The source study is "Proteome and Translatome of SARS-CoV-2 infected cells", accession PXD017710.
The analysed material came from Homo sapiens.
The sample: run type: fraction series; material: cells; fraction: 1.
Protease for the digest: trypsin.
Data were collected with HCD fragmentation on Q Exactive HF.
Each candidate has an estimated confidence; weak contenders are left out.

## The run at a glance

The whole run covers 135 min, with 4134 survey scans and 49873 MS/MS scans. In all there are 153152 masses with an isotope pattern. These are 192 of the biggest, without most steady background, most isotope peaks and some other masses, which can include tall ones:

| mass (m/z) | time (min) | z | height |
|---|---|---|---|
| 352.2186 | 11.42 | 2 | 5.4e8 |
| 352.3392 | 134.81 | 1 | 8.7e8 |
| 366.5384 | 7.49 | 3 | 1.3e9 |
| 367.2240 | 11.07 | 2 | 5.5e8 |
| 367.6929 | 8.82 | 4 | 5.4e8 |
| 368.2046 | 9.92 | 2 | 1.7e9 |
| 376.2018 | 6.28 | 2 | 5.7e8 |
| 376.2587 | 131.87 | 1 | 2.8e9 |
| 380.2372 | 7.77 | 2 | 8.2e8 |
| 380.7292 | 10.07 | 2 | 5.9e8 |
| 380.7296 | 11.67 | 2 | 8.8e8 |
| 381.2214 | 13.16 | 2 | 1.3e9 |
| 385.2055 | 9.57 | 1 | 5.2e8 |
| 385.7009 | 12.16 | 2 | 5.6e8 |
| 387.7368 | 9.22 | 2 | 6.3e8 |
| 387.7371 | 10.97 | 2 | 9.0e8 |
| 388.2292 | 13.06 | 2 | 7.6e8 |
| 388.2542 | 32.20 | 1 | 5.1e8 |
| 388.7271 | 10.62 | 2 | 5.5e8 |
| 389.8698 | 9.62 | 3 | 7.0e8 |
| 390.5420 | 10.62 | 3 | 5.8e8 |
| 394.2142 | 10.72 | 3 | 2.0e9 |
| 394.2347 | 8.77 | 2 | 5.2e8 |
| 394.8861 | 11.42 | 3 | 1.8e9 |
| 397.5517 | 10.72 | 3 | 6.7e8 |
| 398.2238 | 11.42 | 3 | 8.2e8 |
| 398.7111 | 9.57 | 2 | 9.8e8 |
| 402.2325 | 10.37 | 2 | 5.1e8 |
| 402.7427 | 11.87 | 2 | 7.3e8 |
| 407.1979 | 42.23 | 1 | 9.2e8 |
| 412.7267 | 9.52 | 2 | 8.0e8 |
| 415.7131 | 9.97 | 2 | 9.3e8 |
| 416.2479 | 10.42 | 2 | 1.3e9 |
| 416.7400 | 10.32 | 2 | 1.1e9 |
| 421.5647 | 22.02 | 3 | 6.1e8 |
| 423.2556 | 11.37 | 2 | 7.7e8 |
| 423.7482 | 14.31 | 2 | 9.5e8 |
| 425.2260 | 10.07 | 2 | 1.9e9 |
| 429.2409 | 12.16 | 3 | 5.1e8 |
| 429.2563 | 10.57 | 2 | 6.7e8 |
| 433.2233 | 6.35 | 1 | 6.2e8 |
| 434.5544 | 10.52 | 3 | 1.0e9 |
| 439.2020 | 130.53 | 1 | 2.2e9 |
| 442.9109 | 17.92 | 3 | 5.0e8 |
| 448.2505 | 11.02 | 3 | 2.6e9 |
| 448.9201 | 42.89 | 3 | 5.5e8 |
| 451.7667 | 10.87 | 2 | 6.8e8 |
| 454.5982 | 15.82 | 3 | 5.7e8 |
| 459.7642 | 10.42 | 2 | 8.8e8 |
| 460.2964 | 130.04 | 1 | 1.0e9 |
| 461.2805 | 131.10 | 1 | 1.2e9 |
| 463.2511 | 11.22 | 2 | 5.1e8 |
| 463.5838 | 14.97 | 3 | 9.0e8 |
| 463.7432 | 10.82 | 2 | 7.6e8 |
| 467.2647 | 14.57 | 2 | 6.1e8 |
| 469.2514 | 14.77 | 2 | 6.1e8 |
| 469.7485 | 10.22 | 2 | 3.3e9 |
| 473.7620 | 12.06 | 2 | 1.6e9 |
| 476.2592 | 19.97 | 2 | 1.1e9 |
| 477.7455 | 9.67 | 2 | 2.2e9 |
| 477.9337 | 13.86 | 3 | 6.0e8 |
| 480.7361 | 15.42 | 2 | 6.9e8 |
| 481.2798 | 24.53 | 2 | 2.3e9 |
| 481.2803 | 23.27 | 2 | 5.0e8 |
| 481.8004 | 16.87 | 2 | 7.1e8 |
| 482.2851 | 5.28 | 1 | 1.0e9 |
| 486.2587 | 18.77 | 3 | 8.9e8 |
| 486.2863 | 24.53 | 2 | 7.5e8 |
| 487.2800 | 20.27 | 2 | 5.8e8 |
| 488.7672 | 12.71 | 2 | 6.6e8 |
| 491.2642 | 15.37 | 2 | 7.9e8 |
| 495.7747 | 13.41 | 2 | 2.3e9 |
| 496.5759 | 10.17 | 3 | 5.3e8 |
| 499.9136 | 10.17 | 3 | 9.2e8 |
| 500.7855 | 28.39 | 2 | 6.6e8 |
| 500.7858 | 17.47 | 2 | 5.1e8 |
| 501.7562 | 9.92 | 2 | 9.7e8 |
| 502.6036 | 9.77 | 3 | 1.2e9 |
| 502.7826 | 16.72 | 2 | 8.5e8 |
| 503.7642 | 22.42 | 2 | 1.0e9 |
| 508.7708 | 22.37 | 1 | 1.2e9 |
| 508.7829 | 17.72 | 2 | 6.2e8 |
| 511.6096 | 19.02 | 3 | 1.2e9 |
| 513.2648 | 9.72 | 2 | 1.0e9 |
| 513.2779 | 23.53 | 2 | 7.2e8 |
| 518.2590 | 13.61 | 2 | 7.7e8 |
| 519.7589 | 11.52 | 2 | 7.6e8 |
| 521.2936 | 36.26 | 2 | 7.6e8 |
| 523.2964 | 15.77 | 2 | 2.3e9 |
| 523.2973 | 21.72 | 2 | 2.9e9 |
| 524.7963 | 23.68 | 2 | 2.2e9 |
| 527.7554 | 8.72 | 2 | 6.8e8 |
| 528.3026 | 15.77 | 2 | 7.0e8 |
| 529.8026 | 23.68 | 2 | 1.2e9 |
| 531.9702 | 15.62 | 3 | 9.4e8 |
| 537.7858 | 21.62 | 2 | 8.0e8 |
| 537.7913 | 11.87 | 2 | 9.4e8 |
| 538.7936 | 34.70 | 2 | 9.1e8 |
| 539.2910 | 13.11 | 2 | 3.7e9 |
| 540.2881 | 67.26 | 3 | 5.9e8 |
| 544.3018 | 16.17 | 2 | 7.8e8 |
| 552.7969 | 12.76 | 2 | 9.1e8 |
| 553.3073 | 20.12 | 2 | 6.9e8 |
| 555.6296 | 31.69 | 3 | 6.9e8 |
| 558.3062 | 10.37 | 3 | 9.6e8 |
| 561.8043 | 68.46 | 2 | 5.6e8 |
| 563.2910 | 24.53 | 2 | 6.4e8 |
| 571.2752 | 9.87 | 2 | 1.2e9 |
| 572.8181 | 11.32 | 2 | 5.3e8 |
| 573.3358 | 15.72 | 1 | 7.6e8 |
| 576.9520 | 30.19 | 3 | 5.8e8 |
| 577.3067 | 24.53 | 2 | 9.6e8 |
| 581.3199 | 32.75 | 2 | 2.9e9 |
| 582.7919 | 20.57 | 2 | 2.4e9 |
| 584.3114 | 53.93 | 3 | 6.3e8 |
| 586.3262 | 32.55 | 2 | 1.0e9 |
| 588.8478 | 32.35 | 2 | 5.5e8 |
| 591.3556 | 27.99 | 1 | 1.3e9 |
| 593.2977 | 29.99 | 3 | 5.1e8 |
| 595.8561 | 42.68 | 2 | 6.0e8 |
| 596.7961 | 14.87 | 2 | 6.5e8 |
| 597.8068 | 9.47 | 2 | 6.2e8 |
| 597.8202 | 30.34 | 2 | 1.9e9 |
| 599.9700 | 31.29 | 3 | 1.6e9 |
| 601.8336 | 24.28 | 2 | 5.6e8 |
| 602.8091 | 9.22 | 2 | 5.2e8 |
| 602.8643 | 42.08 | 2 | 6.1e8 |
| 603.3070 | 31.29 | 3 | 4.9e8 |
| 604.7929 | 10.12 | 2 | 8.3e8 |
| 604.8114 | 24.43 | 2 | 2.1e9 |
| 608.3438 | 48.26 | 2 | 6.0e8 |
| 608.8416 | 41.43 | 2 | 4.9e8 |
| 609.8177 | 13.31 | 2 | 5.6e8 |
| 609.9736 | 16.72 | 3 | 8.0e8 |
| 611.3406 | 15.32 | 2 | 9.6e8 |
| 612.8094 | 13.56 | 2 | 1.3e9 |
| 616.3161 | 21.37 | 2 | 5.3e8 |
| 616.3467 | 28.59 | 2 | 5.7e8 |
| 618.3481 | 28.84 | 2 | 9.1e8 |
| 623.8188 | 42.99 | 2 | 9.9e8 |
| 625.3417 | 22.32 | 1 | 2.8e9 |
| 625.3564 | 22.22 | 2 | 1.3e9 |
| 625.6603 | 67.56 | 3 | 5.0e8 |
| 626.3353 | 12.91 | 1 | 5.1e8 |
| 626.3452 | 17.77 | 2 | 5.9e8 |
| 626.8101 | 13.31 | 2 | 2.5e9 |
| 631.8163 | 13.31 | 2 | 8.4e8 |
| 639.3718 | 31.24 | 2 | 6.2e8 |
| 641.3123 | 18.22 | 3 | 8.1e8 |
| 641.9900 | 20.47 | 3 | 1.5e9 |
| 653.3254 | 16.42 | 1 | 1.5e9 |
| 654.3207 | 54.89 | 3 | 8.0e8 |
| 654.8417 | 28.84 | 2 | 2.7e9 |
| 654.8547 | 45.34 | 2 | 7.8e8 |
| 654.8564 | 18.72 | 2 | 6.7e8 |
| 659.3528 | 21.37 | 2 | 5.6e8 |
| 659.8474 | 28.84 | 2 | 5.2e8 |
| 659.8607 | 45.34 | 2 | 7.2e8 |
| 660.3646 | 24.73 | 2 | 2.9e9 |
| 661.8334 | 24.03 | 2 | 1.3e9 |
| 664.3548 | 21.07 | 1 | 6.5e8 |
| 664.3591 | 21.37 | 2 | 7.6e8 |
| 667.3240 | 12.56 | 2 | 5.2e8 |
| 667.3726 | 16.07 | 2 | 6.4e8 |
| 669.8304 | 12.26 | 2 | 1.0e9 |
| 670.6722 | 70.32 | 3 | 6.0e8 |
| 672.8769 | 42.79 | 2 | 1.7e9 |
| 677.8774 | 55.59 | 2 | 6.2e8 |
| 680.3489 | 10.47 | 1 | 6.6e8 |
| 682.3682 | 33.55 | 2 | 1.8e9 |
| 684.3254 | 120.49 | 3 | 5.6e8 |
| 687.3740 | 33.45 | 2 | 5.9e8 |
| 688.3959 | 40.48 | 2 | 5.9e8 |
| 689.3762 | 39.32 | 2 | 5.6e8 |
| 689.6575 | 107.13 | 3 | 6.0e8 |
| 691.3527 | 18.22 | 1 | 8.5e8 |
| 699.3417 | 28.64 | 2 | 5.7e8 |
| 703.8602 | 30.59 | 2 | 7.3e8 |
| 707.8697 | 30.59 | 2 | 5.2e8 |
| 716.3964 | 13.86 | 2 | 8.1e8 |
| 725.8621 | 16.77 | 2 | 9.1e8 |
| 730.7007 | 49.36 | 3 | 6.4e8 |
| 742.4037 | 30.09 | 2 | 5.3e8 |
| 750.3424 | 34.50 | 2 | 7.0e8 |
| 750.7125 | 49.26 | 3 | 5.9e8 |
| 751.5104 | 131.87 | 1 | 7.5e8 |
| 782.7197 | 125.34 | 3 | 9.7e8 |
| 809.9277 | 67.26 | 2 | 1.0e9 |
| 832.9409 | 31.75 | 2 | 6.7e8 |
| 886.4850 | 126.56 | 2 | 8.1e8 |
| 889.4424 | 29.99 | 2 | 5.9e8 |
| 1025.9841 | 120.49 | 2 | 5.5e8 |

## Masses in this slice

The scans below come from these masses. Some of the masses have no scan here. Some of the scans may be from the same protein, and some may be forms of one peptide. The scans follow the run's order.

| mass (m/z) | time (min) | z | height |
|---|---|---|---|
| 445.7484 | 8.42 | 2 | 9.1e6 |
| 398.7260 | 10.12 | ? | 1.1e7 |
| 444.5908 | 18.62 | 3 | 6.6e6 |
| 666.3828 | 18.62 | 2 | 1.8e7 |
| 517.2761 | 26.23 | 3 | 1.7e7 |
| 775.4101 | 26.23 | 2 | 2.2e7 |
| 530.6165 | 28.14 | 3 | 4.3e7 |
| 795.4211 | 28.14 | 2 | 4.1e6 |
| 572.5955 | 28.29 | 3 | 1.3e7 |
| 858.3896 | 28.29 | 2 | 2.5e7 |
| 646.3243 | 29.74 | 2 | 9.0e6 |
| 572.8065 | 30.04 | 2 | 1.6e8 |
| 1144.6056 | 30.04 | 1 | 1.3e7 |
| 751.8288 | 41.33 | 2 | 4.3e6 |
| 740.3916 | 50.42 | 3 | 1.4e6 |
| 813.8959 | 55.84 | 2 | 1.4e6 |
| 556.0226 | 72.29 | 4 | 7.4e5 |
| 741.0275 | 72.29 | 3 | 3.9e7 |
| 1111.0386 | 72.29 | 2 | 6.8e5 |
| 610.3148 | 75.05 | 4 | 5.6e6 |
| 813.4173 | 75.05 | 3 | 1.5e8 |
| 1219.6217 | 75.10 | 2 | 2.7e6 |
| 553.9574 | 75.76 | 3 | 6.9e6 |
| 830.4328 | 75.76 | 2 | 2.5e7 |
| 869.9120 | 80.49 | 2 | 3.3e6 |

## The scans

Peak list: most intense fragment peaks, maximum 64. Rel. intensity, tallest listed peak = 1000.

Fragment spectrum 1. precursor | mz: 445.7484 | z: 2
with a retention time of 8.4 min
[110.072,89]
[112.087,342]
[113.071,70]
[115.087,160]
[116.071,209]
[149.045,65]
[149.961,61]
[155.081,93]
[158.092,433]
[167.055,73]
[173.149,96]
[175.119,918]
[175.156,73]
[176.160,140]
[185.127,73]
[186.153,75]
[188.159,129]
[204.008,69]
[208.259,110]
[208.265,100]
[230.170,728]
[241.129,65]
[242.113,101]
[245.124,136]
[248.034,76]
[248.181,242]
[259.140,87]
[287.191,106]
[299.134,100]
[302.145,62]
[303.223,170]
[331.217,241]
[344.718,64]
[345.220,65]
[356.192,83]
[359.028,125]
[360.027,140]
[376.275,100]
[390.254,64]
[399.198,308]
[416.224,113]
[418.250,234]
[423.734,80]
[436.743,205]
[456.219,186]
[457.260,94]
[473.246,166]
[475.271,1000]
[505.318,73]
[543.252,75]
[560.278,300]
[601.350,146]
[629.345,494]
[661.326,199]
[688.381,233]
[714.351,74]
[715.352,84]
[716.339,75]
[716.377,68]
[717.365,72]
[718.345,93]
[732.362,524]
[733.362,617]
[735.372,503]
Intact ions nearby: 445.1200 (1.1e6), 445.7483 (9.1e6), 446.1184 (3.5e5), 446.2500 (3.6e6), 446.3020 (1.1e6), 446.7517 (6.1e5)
Labelled peaks:
m/z 112.09: imm(R-NH3)
m/z 158.09: y1-NH3
m/z 175.12: y1
m/z 230.17: whole tag
m/z 242.11: internal SPG
m/z 245.12: y2-NH3
m/z 299.13: internal SPGG
m/z 302.15: y3-NH3
m/z 303.22: a1
m/z 331.22: b1
m/z 390.25: a2
m/z 418.25: b2
m/z 436.74: parent-H2O 2+
m/z 456.22: y5-NH3
m/z 473.25: y5
m/z 543.25: y6-NH3
m/z 560.28: y6
m/z 601.35: a5
m/z 629.35: b5
m/z 688.38: a6
m/z 716.38: b6
Match: [TMT6plex]-TSPGGSR
Estimated confidence: possible, 40%
Alternative assignments: [TMT6plex]-TSGPGSR, unlikely, 5%
The order of two neighbouring residues is in doubt.
From: LON peptidase N-terminal domain and RING finger protein 1 (LONRF1, Q17RB8), if the peptide is right

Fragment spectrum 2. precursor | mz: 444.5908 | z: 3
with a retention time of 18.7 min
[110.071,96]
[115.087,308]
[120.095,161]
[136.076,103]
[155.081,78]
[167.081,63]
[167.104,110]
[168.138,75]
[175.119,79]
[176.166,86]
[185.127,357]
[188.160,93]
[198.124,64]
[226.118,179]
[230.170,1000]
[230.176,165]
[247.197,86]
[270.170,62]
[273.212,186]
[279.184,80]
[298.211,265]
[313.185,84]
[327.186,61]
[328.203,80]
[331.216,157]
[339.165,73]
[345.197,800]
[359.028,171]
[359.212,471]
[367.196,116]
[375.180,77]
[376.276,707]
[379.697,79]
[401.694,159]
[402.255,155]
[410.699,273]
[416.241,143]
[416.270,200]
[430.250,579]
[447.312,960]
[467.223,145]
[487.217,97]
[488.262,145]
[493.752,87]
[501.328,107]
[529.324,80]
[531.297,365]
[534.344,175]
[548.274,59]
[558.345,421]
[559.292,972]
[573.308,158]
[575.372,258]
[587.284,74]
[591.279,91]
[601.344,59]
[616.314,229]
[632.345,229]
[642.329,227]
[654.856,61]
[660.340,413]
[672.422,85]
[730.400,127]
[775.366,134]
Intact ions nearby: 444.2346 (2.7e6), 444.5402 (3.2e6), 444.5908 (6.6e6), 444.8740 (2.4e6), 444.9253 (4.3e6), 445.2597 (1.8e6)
Labelled peaks:
m/z 198.12: internal PQ-CO
m/z 226.12: internal PQ
m/z 230.17: whole tag
m/z 328.20: y4-NH3 2+
m/z 331.22: a1
m/z 359.21: b1
m/z 376.28: y1
m/z 402.26: a2
m/z 430.25: b2
m/z 447.31: y2
m/z 531.30: a3
m/z 558.35: y3-NH3
m/z 559.29: b3
m/z 575.37: y3
m/z 632.35: a4
m/z 642.33: b4-H2O
m/z 660.34: b4
m/z 672.42: y4
Match: [TMT6plex]-EAETPQAK[TMT6plex]
Estimated confidence: confident, 99%
From: Nucleolar and coiled-body phosphoprotein 1 (NOLC1, Q14978)

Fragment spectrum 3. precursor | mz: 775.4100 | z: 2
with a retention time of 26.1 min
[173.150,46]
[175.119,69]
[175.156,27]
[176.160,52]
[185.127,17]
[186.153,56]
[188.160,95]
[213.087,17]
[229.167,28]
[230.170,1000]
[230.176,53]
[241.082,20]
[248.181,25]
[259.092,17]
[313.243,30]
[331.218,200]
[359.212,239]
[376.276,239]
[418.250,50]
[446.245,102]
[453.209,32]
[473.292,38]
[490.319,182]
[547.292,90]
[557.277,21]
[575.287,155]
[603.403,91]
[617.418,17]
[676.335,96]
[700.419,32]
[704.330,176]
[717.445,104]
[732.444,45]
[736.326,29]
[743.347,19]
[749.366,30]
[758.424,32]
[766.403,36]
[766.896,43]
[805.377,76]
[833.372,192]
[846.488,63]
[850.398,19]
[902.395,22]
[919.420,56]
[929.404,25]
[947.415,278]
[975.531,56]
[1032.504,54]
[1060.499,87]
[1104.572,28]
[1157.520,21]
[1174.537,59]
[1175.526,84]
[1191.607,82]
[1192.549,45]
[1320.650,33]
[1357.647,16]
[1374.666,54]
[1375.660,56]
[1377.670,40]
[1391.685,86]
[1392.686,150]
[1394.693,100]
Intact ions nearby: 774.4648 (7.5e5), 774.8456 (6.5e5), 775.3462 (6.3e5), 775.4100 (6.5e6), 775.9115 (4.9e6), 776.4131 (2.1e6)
Labelled peaks:
m/z 230.17: whole tag
m/z 241.08: internal EE-H2O
m/z 259.09: internal EE
m/z 331.22: a1
m/z 359.21: b1
m/z 376.28: y1
m/z 418.25: a2
m/z 446.25: b2
m/z 473.29: y2-NH3
m/z 490.32: y2
m/z 547.29: a3
m/z 557.28: b3-H2O
m/z 575.29: b3
m/z 603.40: y3
m/z 676.34: a4
m/z 700.42: y4-NH3
m/z 704.33: b4
m/z 717.45: y4
m/z 766.40: parent-H2O 2+
m/z 766.90: parent-NH3 2+
m/z 805.38: a5
m/z 833.37: b5
m/z 846.49: y5
m/z 919.42: a6
m/z 929.40: b6-H2O
m/z 947.42: b6
m/z 975.53: y6
m/z 1032.50: a7
m/z 1060.50: b7
m/z 1104.57: y7
m/z 1157.52: b8-NH3
m/z 1174.54: b8
m/z 1191.61: y8
Match: [TMT6plex]-ESEEENLNK[TMT6plex]
Estimated confidence: confident, 99%
From: Double-stranded RNA-binding protein Staufen homolog 1 (STAU1, O95793)

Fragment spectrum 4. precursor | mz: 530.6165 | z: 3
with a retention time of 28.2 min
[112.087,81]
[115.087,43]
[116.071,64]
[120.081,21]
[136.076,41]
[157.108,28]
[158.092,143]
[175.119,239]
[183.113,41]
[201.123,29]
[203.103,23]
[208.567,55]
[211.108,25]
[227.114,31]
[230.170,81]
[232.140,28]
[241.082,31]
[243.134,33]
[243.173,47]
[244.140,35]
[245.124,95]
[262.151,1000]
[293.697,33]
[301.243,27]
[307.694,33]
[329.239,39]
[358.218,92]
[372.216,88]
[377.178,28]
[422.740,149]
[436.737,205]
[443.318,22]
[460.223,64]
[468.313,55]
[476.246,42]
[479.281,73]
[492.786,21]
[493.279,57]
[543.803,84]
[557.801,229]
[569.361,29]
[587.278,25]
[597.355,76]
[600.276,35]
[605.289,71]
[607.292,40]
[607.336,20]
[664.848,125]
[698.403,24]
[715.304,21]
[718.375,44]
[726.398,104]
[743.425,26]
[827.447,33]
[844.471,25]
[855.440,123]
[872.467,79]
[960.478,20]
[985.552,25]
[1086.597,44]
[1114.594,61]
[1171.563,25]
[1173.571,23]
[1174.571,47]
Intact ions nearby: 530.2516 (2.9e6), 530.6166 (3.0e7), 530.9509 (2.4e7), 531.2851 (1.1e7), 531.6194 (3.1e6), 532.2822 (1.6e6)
Labelled peaks:
m/z 112.09: imm(R-NH3)
m/z 157.11: y1-H2O
m/z 158.09: y1-NH3
m/z 175.12: y1
m/z 230.17: whole tag
m/z 243.13: internal EI
m/z 243.17: b2 2+
m/z 244.14: y2-H2O
m/z 245.12: y2-NH3
m/z 262.15: y2
m/z 301.24: a1
m/z 307.69: b3 2+
m/z 329.24: b1
m/z 372.22: b4 2+
m/z 377.18: y3
m/z 436.74: b5 2+
m/z 468.31: b2-NH3
m/z 476.25: y4
m/z 493.28: b6 2+
m/z 557.80: b7 2+
m/z 587.28: y5-H2O
m/z 597.36: b3-NH3
m/z 605.29: y5
m/z 607.34: b8 2+
m/z 664.85: b9 2+
m/z 718.38: y6
m/z 726.40: b4-NH3
m/z 743.43: b4
m/z 844.47: a5
m/z 855.44: b5-NH3
m/z 872.47: b5
m/z 985.55: b6
m/z 1086.60: a7
m/z 1114.59: b7
Match: [TMT6plex]-VREEEIEVDSR
Estimated confidence: confident, 99%
From: Nucleolar and coiled-body phosphoprotein 1 (NOLC1, Q14978)

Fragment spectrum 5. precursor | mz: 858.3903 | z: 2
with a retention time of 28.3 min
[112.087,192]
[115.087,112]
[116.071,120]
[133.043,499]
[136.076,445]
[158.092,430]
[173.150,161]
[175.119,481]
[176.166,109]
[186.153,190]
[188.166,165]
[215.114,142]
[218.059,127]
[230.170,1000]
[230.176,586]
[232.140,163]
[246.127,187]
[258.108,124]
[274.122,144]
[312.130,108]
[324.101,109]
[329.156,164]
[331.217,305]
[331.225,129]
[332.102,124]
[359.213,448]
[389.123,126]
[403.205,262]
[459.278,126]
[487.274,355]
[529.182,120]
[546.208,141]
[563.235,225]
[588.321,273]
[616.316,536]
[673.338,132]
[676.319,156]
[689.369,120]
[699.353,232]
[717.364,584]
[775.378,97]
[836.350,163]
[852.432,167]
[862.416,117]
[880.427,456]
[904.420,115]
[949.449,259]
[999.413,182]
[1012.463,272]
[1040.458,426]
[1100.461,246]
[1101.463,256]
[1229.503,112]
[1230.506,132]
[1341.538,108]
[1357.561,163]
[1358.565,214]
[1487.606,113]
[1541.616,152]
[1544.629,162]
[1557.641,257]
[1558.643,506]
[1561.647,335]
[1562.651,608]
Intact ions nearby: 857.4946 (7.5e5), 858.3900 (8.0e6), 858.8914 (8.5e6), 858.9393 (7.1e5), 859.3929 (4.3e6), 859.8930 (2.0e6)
Labelled peaks:
m/z 112.09: imm(R-NH3)
m/z 133.04: imm(C(cam))
m/z 136.08: imm(Y)
m/z 158.09: y1-NH3
m/z 175.12: y1
m/z 215.11: y2-NH3
m/z 218.06: internal C[Carbamidomethyl]G
m/z 230.17: whole tag
m/z 232.14: y2
m/z 246.13: internal C[Carbamidomethyl]I-CO
m/z 258.11: internal QE
m/z 274.12: internal C[Carbamidomethyl]I
m/z 324.10: internal YC[Carbamidomethyl]
m/z 329.16: y3-NH3
m/z 331.22: a1
m/z 332.10: internal C[Carbamidomethyl]GN
m/z 359.21: b1
m/z 389.12: internal C[Carbamidomethyl]GNG
m/z 403.21: y4
m/z 459.28: a2
m/z 487.27: b2
m/z 546.21: y5-NH3
m/z 563.24: y5
m/z 588.32: a3
m/z 616.32: b3
m/z 676.32: y6
m/z 689.37: a4
m/z 699.35: b4-H2O
m/z 717.36: b4
m/z 836.35: y7
m/z 852.43: a5
m/z 862.42: b5-H2O
m/z 880.43: b5
m/z 999.41: y8
m/z 1012.46: a6
m/z 1040.46: b6
m/z 1100.46: y9
m/z 1101.46: y9 isotope
m/z 1229.50: y10
m/z 1230.51: y10 isotope
m/z 1357.56: y11
m/z 1358.57: y11 isotope
Match: [TMT6plex]-EQETYC[Carbamidomethyl]IC[Carbamidomethyl]GNGR
Estimated confidence: confident, 99%
From: Alpha-2-macroglobulin (A2M, Q7SIH1, Bos taurus), a common contaminant

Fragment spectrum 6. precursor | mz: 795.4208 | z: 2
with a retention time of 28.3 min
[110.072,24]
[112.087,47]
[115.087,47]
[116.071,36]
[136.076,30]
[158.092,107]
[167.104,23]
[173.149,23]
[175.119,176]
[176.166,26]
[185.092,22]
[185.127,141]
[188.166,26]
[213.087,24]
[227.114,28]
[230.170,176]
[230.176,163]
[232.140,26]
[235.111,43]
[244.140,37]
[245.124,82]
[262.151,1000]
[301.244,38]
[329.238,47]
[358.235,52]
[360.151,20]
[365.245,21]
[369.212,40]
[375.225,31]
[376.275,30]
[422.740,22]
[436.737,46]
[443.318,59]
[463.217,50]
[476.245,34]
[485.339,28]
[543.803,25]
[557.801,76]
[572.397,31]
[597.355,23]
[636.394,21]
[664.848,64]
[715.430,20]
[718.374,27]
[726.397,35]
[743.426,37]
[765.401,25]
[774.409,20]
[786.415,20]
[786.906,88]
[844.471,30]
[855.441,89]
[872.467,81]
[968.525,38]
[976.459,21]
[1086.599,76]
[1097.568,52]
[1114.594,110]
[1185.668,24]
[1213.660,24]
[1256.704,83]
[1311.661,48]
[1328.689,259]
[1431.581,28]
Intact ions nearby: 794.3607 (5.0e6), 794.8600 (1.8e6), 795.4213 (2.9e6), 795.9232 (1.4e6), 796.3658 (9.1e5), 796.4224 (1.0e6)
Same neutral mass as scan 4, at another charge and at about the same time. The peaks in common include that scan's b5 2+, b7, b7 2+, b9 2+, y1, y2, y4 and y6.
Labelled peaks:
m/z 112.09: imm(R-NH3)
m/z 158.09: y1-NH3
m/z 175.12: y1
m/z 230.17: whole tag
m/z 244.14: y2-H2O
m/z 245.12: y2-NH3
m/z 262.15: y2
m/z 301.24: a1
m/z 329.24: b1
m/z 360.15: y3-NH3
m/z 436.74: b5 2+
m/z 476.25: y4
m/z 485.34: b2
m/z 557.80: b7 2+
m/z 597.36: b3-NH3
m/z 664.85: b9 2+
m/z 715.43: a4
m/z 718.37: y6
m/z 726.40: b4-NH3
m/z 743.43: b4
m/z 786.42: parent-H2O 2+
m/z 786.91: parent-NH3 2+
m/z 844.47: a5
m/z 855.44: b5-NH3
m/z 872.47: b5
m/z 968.53: b6-NH3
m/z 976.46: y8
m/z 1086.60: a7
m/z 1097.57: b7-NH3
m/z 1114.59: b7
m/z 1185.67: a8
m/z 1213.66: b8
m/z 1311.66: b9-NH3
m/z 1328.69: b9
Match: [TMT6plex]-VREEEIEVDSR
Estimated confidence: confident, 99%
From: Nucleolar and coiled-body phosphoprotein 1 (NOLC1, Q14978)

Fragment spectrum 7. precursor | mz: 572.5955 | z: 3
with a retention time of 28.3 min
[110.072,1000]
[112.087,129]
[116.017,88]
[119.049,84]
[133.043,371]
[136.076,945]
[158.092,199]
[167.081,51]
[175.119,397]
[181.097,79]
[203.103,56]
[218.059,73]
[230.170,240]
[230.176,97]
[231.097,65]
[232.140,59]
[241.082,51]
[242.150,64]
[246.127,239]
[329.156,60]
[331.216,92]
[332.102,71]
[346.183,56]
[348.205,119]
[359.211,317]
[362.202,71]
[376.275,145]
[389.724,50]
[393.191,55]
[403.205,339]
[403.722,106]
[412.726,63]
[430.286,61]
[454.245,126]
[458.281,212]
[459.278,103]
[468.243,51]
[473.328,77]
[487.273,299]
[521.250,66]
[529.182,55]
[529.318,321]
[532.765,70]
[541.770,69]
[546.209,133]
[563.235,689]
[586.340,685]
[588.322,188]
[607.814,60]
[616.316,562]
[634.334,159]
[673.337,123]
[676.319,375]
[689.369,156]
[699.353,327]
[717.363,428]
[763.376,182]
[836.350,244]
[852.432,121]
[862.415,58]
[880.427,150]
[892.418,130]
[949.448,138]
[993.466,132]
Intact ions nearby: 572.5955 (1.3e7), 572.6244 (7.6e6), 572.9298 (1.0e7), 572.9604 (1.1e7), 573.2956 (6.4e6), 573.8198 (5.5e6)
The same neutral mass as scan 5, at another charge and at about the same time. Shared peaks include scan 5's b4, b5, y1, y2, y4, y5, y6 and y7.
Labelled peaks:
m/z 112.09: imm(R-NH3)
m/z 133.04: imm(C(cam))
m/z 136.08: imm(Y)
m/z 158.09: y1-NH3
m/z 175.12: y1
m/z 203.10: internal ET-CO
m/z 218.06: internal C[Carbamidomethyl]G
m/z 230.17: whole tag
m/z 231.10: internal ET
m/z 232.14: y2
m/z 329.16: y3-NH3
m/z 331.22: a1
m/z 332.10: internal C[Carbamidomethyl]GN
m/z 346.18: y3
m/z 359.21: b1
m/z 403.21: y4
m/z 459.28: a2
m/z 487.27: b2
m/z 546.21: y5-NH3
m/z 563.24: y5
m/z 588.32: a3
m/z 616.32: b3
m/z 676.32: y6
m/z 689.37: a4
m/z 699.35: b4-H2O
m/z 717.36: b4
m/z 836.35: y7
m/z 852.43: a5
m/z 862.42: b5-H2O
m/z 880.43: b5
Match: [TMT6plex]-EQETYC[Carbamidomethyl]IC[Carbamidomethyl]GNGR
Estimated confidence: confident, 99%
From: Alpha-2-macroglobulin (A2M, Q7SIH1, Bos taurus), a common contaminant

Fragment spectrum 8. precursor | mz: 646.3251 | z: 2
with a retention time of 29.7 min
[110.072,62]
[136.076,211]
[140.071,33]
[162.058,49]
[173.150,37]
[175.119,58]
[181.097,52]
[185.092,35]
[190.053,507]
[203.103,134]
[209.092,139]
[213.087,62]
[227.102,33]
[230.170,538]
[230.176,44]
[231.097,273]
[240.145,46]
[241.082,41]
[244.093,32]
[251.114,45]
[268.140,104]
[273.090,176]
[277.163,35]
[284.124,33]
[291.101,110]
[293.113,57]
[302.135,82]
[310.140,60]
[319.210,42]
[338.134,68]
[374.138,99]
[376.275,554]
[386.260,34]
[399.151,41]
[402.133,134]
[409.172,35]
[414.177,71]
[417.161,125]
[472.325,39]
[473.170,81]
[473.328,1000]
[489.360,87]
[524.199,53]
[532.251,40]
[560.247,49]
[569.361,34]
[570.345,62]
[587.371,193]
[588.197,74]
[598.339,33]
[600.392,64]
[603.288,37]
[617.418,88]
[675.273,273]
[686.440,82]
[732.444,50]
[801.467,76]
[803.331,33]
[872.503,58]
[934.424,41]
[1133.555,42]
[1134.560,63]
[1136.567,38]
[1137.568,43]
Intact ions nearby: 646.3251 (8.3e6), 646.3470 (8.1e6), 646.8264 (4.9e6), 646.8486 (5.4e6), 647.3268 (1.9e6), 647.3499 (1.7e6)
Labelled peaks:
m/z 162.06: a1
m/z 190.05: b1
m/z 203.10: internal TE-CO
m/z 213.09: internal TE-H2O
m/z 227.10: b2-CH4SO
m/z 230.17: whole tag
m/z 231.10: internal TE
m/z 273.09: b2-H2O
m/z 284.12: internal TEA-H2O
m/z 291.10: b2
m/z 302.14: internal TEA
m/z 376.28: y1
m/z 402.13: b3-H2O
m/z 417.16: internal TEAD
m/z 473.17: b4-H2O
m/z 473.33: y2
m/z 569.36: y3-H2O
m/z 570.35: y3-NH3
m/z 587.37: y3
m/z 588.20: b5-H2O
m/z 686.44: y4
m/z 801.47: y5
m/z 872.50: y6
Match: [Acetyl]-M[Oxidation]TEADVNPK[TMT6plex]
Estimated confidence: confident, 99%
From: NHP2-like protein 1 (SNU13, P55769)

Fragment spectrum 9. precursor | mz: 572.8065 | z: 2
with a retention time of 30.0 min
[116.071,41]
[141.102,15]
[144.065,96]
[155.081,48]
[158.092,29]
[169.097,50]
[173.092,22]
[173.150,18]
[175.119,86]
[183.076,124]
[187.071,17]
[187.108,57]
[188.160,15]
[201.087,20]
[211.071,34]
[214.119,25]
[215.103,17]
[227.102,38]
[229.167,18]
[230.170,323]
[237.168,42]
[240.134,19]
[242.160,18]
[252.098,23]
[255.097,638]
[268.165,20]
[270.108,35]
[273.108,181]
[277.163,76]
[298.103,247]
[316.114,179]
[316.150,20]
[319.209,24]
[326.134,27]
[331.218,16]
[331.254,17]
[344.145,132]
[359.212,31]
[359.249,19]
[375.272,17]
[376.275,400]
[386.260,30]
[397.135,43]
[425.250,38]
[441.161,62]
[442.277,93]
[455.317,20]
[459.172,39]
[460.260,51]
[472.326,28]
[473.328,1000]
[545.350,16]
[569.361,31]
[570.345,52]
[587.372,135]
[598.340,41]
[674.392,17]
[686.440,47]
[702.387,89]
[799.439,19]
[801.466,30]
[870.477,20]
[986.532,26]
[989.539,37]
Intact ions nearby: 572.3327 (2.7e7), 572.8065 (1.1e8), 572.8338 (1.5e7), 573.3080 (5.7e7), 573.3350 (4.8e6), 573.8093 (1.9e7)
Compared with scan 8, the neutral mass is about 147.04 Da lighter. The peaks in common include that scan's y1, y2, y3, y4 and y5. Moved by the same mass: scan 8's b2 to 144.07 (b1 here).
Labelled peaks:
m/z 116.07: a1
m/z 144.07: b1
m/z 173.09: internal EA-CO
m/z 183.08: internal EA-H2O
m/z 187.07: internal AD
m/z 187.11: internal DV-CO
m/z 201.09: internal EA
m/z 214.12: internal VN
m/z 215.10: internal DV
m/z 230.17: whole tag
m/z 255.10: b2-H2O
m/z 273.11: b2
m/z 298.10: internal EAD-H2O
m/z 316.11: internal EAD
m/z 316.15: a3
m/z 326.13: b3-H2O
m/z 344.15: b3
m/z 359.25: y1-NH3
m/z 376.28: y1
m/z 441.16: b4-H2O
m/z 455.32: y2-H2O
m/z 459.17: b4
m/z 473.33: y2
m/z 569.36: y3-H2O
m/z 570.35: y3-NH3
m/z 587.37: y3
m/z 686.44: y4
m/z 801.47: y5
Match: [Acetyl]-TEADVNPK[TMT6plex]
Estimated confidence: confident, 99%
From: NHP2-like protein 1 (SNU13, P55769)

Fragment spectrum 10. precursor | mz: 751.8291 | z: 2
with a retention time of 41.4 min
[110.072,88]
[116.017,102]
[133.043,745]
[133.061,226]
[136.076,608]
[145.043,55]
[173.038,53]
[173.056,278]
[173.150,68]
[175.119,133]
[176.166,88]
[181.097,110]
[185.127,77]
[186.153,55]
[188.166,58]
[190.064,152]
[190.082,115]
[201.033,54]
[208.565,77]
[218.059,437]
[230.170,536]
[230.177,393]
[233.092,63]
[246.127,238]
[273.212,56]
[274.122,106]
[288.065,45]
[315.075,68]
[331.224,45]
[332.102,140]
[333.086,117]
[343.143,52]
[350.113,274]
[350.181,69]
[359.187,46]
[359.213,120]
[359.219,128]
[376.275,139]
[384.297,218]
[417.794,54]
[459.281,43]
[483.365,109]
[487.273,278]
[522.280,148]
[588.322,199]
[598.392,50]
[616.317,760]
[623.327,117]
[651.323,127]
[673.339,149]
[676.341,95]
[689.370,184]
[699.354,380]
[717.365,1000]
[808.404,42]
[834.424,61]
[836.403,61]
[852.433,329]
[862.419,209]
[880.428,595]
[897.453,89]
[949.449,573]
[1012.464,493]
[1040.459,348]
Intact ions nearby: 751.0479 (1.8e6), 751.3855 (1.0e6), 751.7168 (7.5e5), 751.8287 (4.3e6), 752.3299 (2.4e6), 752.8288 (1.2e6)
Relative to scan 7, this peptide measures about 213.12 Da lighter. Shared peaks include scan 7's b1, b2, b3, b4 and b5. Moved by the same mass: scan 7's y3 to 133.06 (y1 here), y4 to 190.08 (y2 here), y5 to 350.11 (y3 here).
Labelled peaks:
m/z 133.04: imm(C(cam))
m/z 133.06: y1
m/z 136.08: imm(Y)
m/z 173.06: y2-NH3
m/z 190.06: internal C[Carbamidomethyl]G-CO
m/z 190.08: y2
m/z 218.06: internal C[Carbamidomethyl]G
m/z 230.17: whole tag
m/z 246.13: internal C[Carbamidomethyl]I-CO
m/z 274.12: internal C[Carbamidomethyl]I
m/z 332.10: y3-H2O
m/z 333.09: y3-NH3
m/z 350.11: y3
m/z 359.21: b1
m/z 459.28: a2
m/z 487.27: b2
m/z 588.32: a3
m/z 616.32: b3
m/z 689.37: a4
m/z 699.35: b4-H2O
m/z 717.37: b4
m/z 852.43: a5
m/z 862.42: b5-H2O
m/z 880.43: b5
m/z 1012.46: a6
m/z 1040.46: b6
Match: [TMT6plex]-EQETYC[Carbamidomethyl]IC[Carbamidomethyl]GN
Estimated confidence: confident, 99%
From: Alpha-2-macroglobulin (A2M, Q7SIH1, Bos taurus), a common contaminant

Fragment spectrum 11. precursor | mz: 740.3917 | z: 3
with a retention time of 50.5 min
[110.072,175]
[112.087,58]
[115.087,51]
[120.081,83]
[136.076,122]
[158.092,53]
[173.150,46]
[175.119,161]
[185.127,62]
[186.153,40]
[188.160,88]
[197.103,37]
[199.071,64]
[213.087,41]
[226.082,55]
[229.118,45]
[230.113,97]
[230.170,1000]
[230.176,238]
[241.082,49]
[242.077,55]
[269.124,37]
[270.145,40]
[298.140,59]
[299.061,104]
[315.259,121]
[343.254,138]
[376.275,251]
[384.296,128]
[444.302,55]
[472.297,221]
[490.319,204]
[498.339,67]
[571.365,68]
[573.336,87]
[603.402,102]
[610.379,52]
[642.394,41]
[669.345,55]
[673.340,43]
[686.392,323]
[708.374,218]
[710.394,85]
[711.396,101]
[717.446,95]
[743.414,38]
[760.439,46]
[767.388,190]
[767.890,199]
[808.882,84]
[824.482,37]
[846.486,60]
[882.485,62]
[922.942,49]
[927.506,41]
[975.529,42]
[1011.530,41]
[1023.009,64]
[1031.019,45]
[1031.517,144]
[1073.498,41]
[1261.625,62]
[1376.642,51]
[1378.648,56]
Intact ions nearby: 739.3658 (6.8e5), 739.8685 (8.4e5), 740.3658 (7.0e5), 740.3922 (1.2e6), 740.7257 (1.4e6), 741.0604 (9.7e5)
Against scan 3, this peptide measures about 669.35 Da heavier. The peaks in common include scan 3's y1, y2, y3, y4, y5 and y6.
Labelled peaks:
m/z 112.09: imm(R-NH3)
m/z 230.17: whole tag
m/z 315.26: a1
m/z 343.25: b1
m/z 376.28: y1
m/z 444.30: a2
m/z 472.30: b2
m/z 490.32: y2
m/z 571.37: b3
m/z 603.40: y3
m/z 686.39: b4
m/z 717.45: y4
m/z 743.41: b5
m/z 767.39: y11 2+
m/z 767.89: y11 2+ isotope
m/z 808.88: b12 2+
m/z 846.49: y5
m/z 882.49: b6-NH3
m/z 975.53: y6
m/z 1011.53: b7-NH3
Match: [TMT6plex]-LEVN[Deamidated]GRESEEENLNK[TMT6plex]
Estimated confidence: confident, 99%
From: Double-stranded RNA-binding protein Staufen homolog 1 (STAU1, O95793)

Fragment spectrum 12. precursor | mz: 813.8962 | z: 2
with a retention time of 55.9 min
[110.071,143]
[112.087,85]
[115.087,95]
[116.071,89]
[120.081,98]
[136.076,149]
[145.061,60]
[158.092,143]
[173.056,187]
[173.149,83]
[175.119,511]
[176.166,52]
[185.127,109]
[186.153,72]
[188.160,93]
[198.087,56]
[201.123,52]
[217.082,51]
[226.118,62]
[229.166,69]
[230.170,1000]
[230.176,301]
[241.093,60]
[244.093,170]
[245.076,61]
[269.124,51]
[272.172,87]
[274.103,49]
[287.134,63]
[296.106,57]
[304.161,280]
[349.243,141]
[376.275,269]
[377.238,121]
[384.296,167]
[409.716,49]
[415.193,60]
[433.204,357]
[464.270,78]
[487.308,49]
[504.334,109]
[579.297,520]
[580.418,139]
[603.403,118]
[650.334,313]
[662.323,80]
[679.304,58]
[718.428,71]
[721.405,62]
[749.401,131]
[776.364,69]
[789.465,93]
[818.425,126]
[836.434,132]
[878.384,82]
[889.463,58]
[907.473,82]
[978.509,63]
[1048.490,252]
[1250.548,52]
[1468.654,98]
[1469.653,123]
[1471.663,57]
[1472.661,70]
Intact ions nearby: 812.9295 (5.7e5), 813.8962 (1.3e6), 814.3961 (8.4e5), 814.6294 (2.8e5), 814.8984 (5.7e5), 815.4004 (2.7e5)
Labelled peaks:
m/z 112.09: imm(R-NH3)
m/z 120.08: imm(F)
m/z 158.09: y1-NH3
m/z 175.12: y1
m/z 217.08: internal TD
m/z 230.17: whole tag
m/z 245.08: internal DE
m/z 274.10: internal SDA
m/z 287.13: y2-NH3
m/z 304.16: y2
m/z 349.24: a1
m/z 377.24: b1
m/z 415.19: y3-H2O
m/z 433.20: y3
m/z 464.27: b2
m/z 579.30: b3
m/z 650.33: b4
m/z 721.41: a5
m/z 749.40: b5
m/z 818.43: b6-H2O
m/z 836.43: b6
m/z 878.38: y8
m/z 889.46: b7-H2O
m/z 907.47: b7
m/z 978.51: b8
m/z 1048.49: y10
m/z 1250.55: y12
Match: [TMT6plex]-FSDAVSAATDEER
Estimated confidence: confident, 99%
From: Rho GTPase-activating protein 32 (ARHGAP32, A7KAX9)

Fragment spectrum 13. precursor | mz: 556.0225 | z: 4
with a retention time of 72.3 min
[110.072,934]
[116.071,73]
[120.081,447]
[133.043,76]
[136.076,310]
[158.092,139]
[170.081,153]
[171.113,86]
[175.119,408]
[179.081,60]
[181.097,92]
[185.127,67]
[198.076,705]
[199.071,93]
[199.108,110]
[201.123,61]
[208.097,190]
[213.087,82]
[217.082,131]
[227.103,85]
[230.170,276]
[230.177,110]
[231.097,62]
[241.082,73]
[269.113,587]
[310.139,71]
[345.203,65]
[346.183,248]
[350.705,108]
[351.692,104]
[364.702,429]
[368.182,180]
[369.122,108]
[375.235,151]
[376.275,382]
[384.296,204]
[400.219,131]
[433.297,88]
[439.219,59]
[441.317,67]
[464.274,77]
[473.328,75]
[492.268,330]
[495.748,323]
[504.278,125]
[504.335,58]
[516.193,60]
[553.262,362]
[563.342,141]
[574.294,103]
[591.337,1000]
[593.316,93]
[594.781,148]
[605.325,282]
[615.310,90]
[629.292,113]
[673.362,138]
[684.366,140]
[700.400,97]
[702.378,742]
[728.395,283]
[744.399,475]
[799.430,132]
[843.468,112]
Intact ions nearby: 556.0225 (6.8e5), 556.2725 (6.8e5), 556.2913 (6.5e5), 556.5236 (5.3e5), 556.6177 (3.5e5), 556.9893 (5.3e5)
Labelled peaks:
m/z 110.07: imm(H)
m/z 120.08: imm(F)
m/z 158.09: y1-NH3
m/z 171.11: internal PT-CO
m/z 175.12: y1
m/z 181.10: internal PT-H2O
m/z 199.07: internal DT-H2O
m/z 199.11: internal PT
m/z 201.12: internal TV
m/z 213.09: internal TE-H2O
m/z 217.08: internal DT
m/z 227.10: internal EP
m/z 230.17: whole tag
m/z 231.10: internal TE
m/z 351.69: y6 2+
m/z 364.70: b4 2+
m/z 375.24: y3
m/z 400.22: y7 2+
m/z 464.27: a2
m/z 492.27: b2
m/z 495.75: b6 2+
m/z 504.28: y4
m/z 553.26: b7 2+
m/z 563.34: a3
m/z 591.34: b3
m/z 594.78: b8-H2O 2+
m/z 605.33: y5
m/z 684.37: y6-H2O
m/z 700.40: a4
m/z 702.38: y6
m/z 728.40: b4
m/z 799.43: y7
Match: [TMT6plex]-DFVHFDDTSEPPTETVR
Estimated confidence: confident, 99%
From: Alpha-2-macroglobulin (A2M, Q7SIH1, Bos taurus), a common contaminant

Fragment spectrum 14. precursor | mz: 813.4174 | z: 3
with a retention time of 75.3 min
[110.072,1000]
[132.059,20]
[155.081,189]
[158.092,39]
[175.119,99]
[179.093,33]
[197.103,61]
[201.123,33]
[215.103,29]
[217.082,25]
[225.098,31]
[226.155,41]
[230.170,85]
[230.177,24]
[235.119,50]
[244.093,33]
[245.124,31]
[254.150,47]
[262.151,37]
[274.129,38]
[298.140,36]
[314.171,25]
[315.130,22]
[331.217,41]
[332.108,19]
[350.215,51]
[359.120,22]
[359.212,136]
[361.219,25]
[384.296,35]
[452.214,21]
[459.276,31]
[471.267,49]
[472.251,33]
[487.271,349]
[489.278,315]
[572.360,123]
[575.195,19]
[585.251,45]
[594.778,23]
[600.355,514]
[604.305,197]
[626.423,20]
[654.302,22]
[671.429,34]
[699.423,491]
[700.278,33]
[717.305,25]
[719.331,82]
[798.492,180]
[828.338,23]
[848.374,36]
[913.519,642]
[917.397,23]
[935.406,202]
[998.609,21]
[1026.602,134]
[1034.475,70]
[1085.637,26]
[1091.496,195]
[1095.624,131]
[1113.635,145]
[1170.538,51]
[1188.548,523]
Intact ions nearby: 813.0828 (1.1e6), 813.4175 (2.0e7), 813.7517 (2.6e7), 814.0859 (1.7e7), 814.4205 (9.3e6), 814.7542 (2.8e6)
Labelled peaks:
m/z 110.07: imm(H)
m/z 155.08: internal PG
m/z 158.09: y1-NH3
m/z 175.12: y1
m/z 197.10: internal SH-CO
m/z 201.12: internal LS
m/z 215.10: internal VD
m/z 217.08: internal SE
m/z 225.10: internal SH
m/z 230.17: whole tag
m/z 235.12: internal HP
m/z 244.09: internal DQ
m/z 245.12: y2-NH3
m/z 254.15: internal PGV
m/z 262.15: y2
m/z 314.17: internal VVD
m/z 331.22: a1
m/z 332.11: internal SED
m/z 359.12: internal DDQ
m/z 359.21: b1
m/z 361.22: y3
m/z 459.28: a2
m/z 471.27: y4-H2O
m/z 472.25: y4-NH3
m/z 487.27: b2
m/z 489.28: y4
m/z 572.36: a3
m/z 585.25: internal PGVSED
m/z 594.78: y11 2+
m/z 600.36: b3
m/z 604.31: y5
m/z 654.30: y12-H2O 2+
m/z 671.43: a4
m/z 699.42: b4
m/z 719.33: y6
m/z 798.49: b5
m/z 848.37: y7
m/z 913.52: b6
m/z 917.40: y8-H2O
m/z 935.41: y8
m/z 998.61: a7
m/z 1026.60: b7
m/z 1034.48: y9
m/z 1085.64: a8
m/z 1091.50: y10
m/z 1095.62: b8-H2O
m/z 1113.64: b8
m/z 1170.54: y11-H2O
m/z 1188.55: y11
Match: [TMT6plex]-EQIVVDLSHPGVSEDDQVSR
Estimated confidence: confident, 99%
From: UDP-glucose 6-dehydrogenase (UGDH, O60701)

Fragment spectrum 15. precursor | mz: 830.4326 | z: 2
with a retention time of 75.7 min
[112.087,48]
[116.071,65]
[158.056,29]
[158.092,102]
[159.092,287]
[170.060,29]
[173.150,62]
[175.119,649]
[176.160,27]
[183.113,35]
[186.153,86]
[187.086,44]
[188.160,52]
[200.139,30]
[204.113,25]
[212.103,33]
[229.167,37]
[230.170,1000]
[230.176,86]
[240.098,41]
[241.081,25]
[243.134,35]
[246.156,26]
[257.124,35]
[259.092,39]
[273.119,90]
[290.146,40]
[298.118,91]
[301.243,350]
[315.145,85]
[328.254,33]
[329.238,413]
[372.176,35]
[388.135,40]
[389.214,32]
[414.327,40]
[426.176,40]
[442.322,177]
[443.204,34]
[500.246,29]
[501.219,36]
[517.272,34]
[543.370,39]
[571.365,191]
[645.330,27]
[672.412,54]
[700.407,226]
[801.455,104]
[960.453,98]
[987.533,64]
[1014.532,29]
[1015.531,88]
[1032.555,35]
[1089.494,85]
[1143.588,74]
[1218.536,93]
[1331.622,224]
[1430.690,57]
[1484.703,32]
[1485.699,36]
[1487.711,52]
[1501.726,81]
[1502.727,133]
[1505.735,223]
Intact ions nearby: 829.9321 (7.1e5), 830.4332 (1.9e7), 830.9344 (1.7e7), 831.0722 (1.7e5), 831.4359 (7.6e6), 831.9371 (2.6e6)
Labelled peaks:
m/z 112.09: imm(R-NH3)
m/z 158.09: y1-NH3
m/z 159.09: imm(W)
m/z 175.12: y1
m/z 230.17: whole tag
m/z 241.08: internal EE-H2O
m/z 243.13: internal IE
m/z 257.12: internal QQ
m/z 259.09: internal EE
m/z 273.12: y2-NH3
m/z 290.15: y2
m/z 301.24: a1
m/z 315.15: internal WQ
m/z 329.24: b1
m/z 372.18: internal IEE
m/z 388.14: internal EEE
m/z 389.21: y3
m/z 414.33: a2
m/z 442.32: b2
m/z 443.20: internal WQQ
m/z 500.25: y4-NH3
m/z 501.22: internal IEEE
m/z 517.27: y4
m/z 543.37: a3
m/z 571.37: b3
m/z 645.33: y5
m/z 672.41: a4
m/z 700.41: b4
m/z 960.45: y7
m/z 987.53: a6
m/z 1015.53: b6
m/z 1089.49: y8
m/z 1143.59: b7
m/z 1218.54: y9
m/z 1331.62: y10
Match: [TMT6plex]-VIEEEWQQVDR
Estimated confidence: confident, 99%
From: Lamina-associated polypeptide 2, isoform alpha (TMPO, P42166)

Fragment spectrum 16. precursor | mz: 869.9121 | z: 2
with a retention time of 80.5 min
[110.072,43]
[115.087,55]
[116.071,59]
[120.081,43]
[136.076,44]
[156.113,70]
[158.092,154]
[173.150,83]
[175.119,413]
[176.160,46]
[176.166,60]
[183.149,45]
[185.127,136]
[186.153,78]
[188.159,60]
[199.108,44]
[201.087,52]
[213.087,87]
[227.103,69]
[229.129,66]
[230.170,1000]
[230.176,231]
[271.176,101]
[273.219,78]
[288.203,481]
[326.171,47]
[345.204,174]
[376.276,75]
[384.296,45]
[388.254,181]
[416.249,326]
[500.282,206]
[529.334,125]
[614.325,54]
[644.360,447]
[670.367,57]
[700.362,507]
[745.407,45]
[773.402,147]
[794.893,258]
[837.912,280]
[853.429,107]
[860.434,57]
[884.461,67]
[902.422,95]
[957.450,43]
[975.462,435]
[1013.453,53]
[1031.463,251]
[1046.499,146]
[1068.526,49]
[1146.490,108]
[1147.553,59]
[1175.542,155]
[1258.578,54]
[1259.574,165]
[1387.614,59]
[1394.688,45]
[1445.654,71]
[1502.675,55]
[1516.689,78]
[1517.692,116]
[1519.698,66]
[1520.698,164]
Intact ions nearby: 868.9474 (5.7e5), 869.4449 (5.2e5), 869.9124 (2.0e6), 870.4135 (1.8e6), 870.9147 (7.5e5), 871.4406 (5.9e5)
Labelled peaks:
m/z 158.09: y1-NH3
m/z 175.12: y1
m/z 230.17: whole tag
m/z 271.18: y2-NH3
m/z 288.20: y2
m/z 388.25: a1
m/z 416.25: b1
m/z 500.28: y4-CH4SO
m/z 529.33: b2
m/z 644.36: b3
m/z 700.36: y6-CH4SO
m/z 745.41: a4
m/z 773.40: b4
m/z 837.91: parent-CH4SO 2+
m/z 860.43: b5
m/z 902.42: y8-CH4SO
m/z 957.45: b6-H2O
m/z 975.46: b6
m/z 1031.46: y9-CH4SO
m/z 1046.50: b7
m/z 1146.49: y10-CH4SO
m/z 1147.55: a8
m/z 1175.54: b8
m/z 1258.58: b9-CH4SO
m/z 1259.57: y11-CH4SO
m/z 1387.61: b10-CH4SO
Match: [TMT6plex]-WLDESDAEM[Oxidation]ELR
Estimated confidence: confident, 99%
From: Very-long-chain (3R)-3-hydroxyacyl-CoA dehydratase 3 (HACD3, Q9P035)

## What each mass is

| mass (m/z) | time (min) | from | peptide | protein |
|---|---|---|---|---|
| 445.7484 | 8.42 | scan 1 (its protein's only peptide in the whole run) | [TMT6plex]-TSPGGSR (only a guess) | LONRF1, if the peptide is right (rests on one peptide) |
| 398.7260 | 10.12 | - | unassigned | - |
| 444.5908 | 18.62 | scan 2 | [TMT6plex]-EAETPQAK[TMT6plex] | NOLC1 |
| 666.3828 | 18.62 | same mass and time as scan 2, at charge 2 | [TMT6plex]-EAETPQAK[TMT6plex] | NOLC1 |
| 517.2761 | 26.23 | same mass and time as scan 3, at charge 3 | [TMT6plex]-ESEEENLNK[TMT6plex] | STAU1 |
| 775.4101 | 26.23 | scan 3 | [TMT6plex]-ESEEENLNK[TMT6plex] | STAU1 |
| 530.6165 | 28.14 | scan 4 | [TMT6plex]-VREEEIEVDSR | NOLC1 |
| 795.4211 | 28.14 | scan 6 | [TMT6plex]-VREEEIEVDSR | NOLC1 |
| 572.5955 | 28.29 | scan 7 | [TMT6plex]-EQETYC[Carbamidomethyl]IC[Carbamidomethyl]GNGR | A2M of Bos taurus, a contaminant |
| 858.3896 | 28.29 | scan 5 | [TMT6plex]-EQETYC[Carbamidomethyl]IC[Carbamidomethyl]GNGR | A2M of Bos taurus, a contaminant |
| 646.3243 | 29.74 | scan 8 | [Acetyl]-M[Oxidation]TEADVNPK[TMT6plex] | SNU13 |
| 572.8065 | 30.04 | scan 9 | [Acetyl]-TEADVNPK[TMT6plex] | SNU13 |
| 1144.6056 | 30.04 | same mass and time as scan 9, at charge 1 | [Acetyl]-TEADVNPK[TMT6plex] | SNU13 |
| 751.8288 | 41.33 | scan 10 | [TMT6plex]-EQETYC[Carbamidomethyl]IC[Carbamidomethyl]GN | A2M of Bos taurus, a contaminant |
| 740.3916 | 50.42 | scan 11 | [TMT6plex]-LEVN[Deamidated]GRESEEENLNK[TMT6plex] | STAU1 |
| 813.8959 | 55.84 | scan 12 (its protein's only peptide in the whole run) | [TMT6plex]-FSDAVSAATDEER | ARHGAP32 (rests on one peptide) |
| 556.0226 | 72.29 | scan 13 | [TMT6plex]-DFVHFDDTSEPPTETVR | A2M of Bos taurus, a contaminant |
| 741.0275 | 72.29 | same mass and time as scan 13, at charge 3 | [TMT6plex]-DFVHFDDTSEPPTETVR | A2M of Bos taurus, a contaminant |
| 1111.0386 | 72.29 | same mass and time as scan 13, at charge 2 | [TMT6plex]-DFVHFDDTSEPPTETVR | A2M of Bos taurus, a contaminant |
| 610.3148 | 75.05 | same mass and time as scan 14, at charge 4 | [TMT6plex]-EQIVVDLSHPGVSEDDQVSR | UGDH |
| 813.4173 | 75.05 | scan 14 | [TMT6plex]-EQIVVDLSHPGVSEDDQVSR | UGDH |
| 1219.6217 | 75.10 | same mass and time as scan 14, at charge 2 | [TMT6plex]-EQIVVDLSHPGVSEDDQVSR | UGDH |
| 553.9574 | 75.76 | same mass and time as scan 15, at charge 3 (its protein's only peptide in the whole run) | [TMT6plex]-VIEEEWQQVDR | TMPO (rests on one peptide) |
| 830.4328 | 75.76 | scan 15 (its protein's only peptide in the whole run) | [TMT6plex]-VIEEEWQQVDR | TMPO (rests on one peptide) |
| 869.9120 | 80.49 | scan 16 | [TMT6plex]-WLDESDAEM[Oxidation]ELR | HACD3 |

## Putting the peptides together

- Scans 2, 4 and 6: 2 peptides of Nucleolar and coiled-body phosphoprotein 1 (NOLC1, Q14978). These scans cover residues 594-601 and 628-638 of its 699 residues.
- Scans 3 and 11: 2 peptides of Double-stranded RNA-binding protein Staufen homolog 1 (STAU1, O95793). These scans cover residues 169-183 of its 577 residues.
- Scans 5, 7, 10 and 13: 3 peptides of Alpha-2-macroglobulin (A2M, Q7SIH1, Bos taurus), a common contaminant. These scans cover residues 718-734 and 843-854 of its 1510 residues.
- Scans 8 and 9: 2 peptides of NHP2-like protein 1 (SNU13, P55769). These scans cover residues 1-9 of its 128 residues.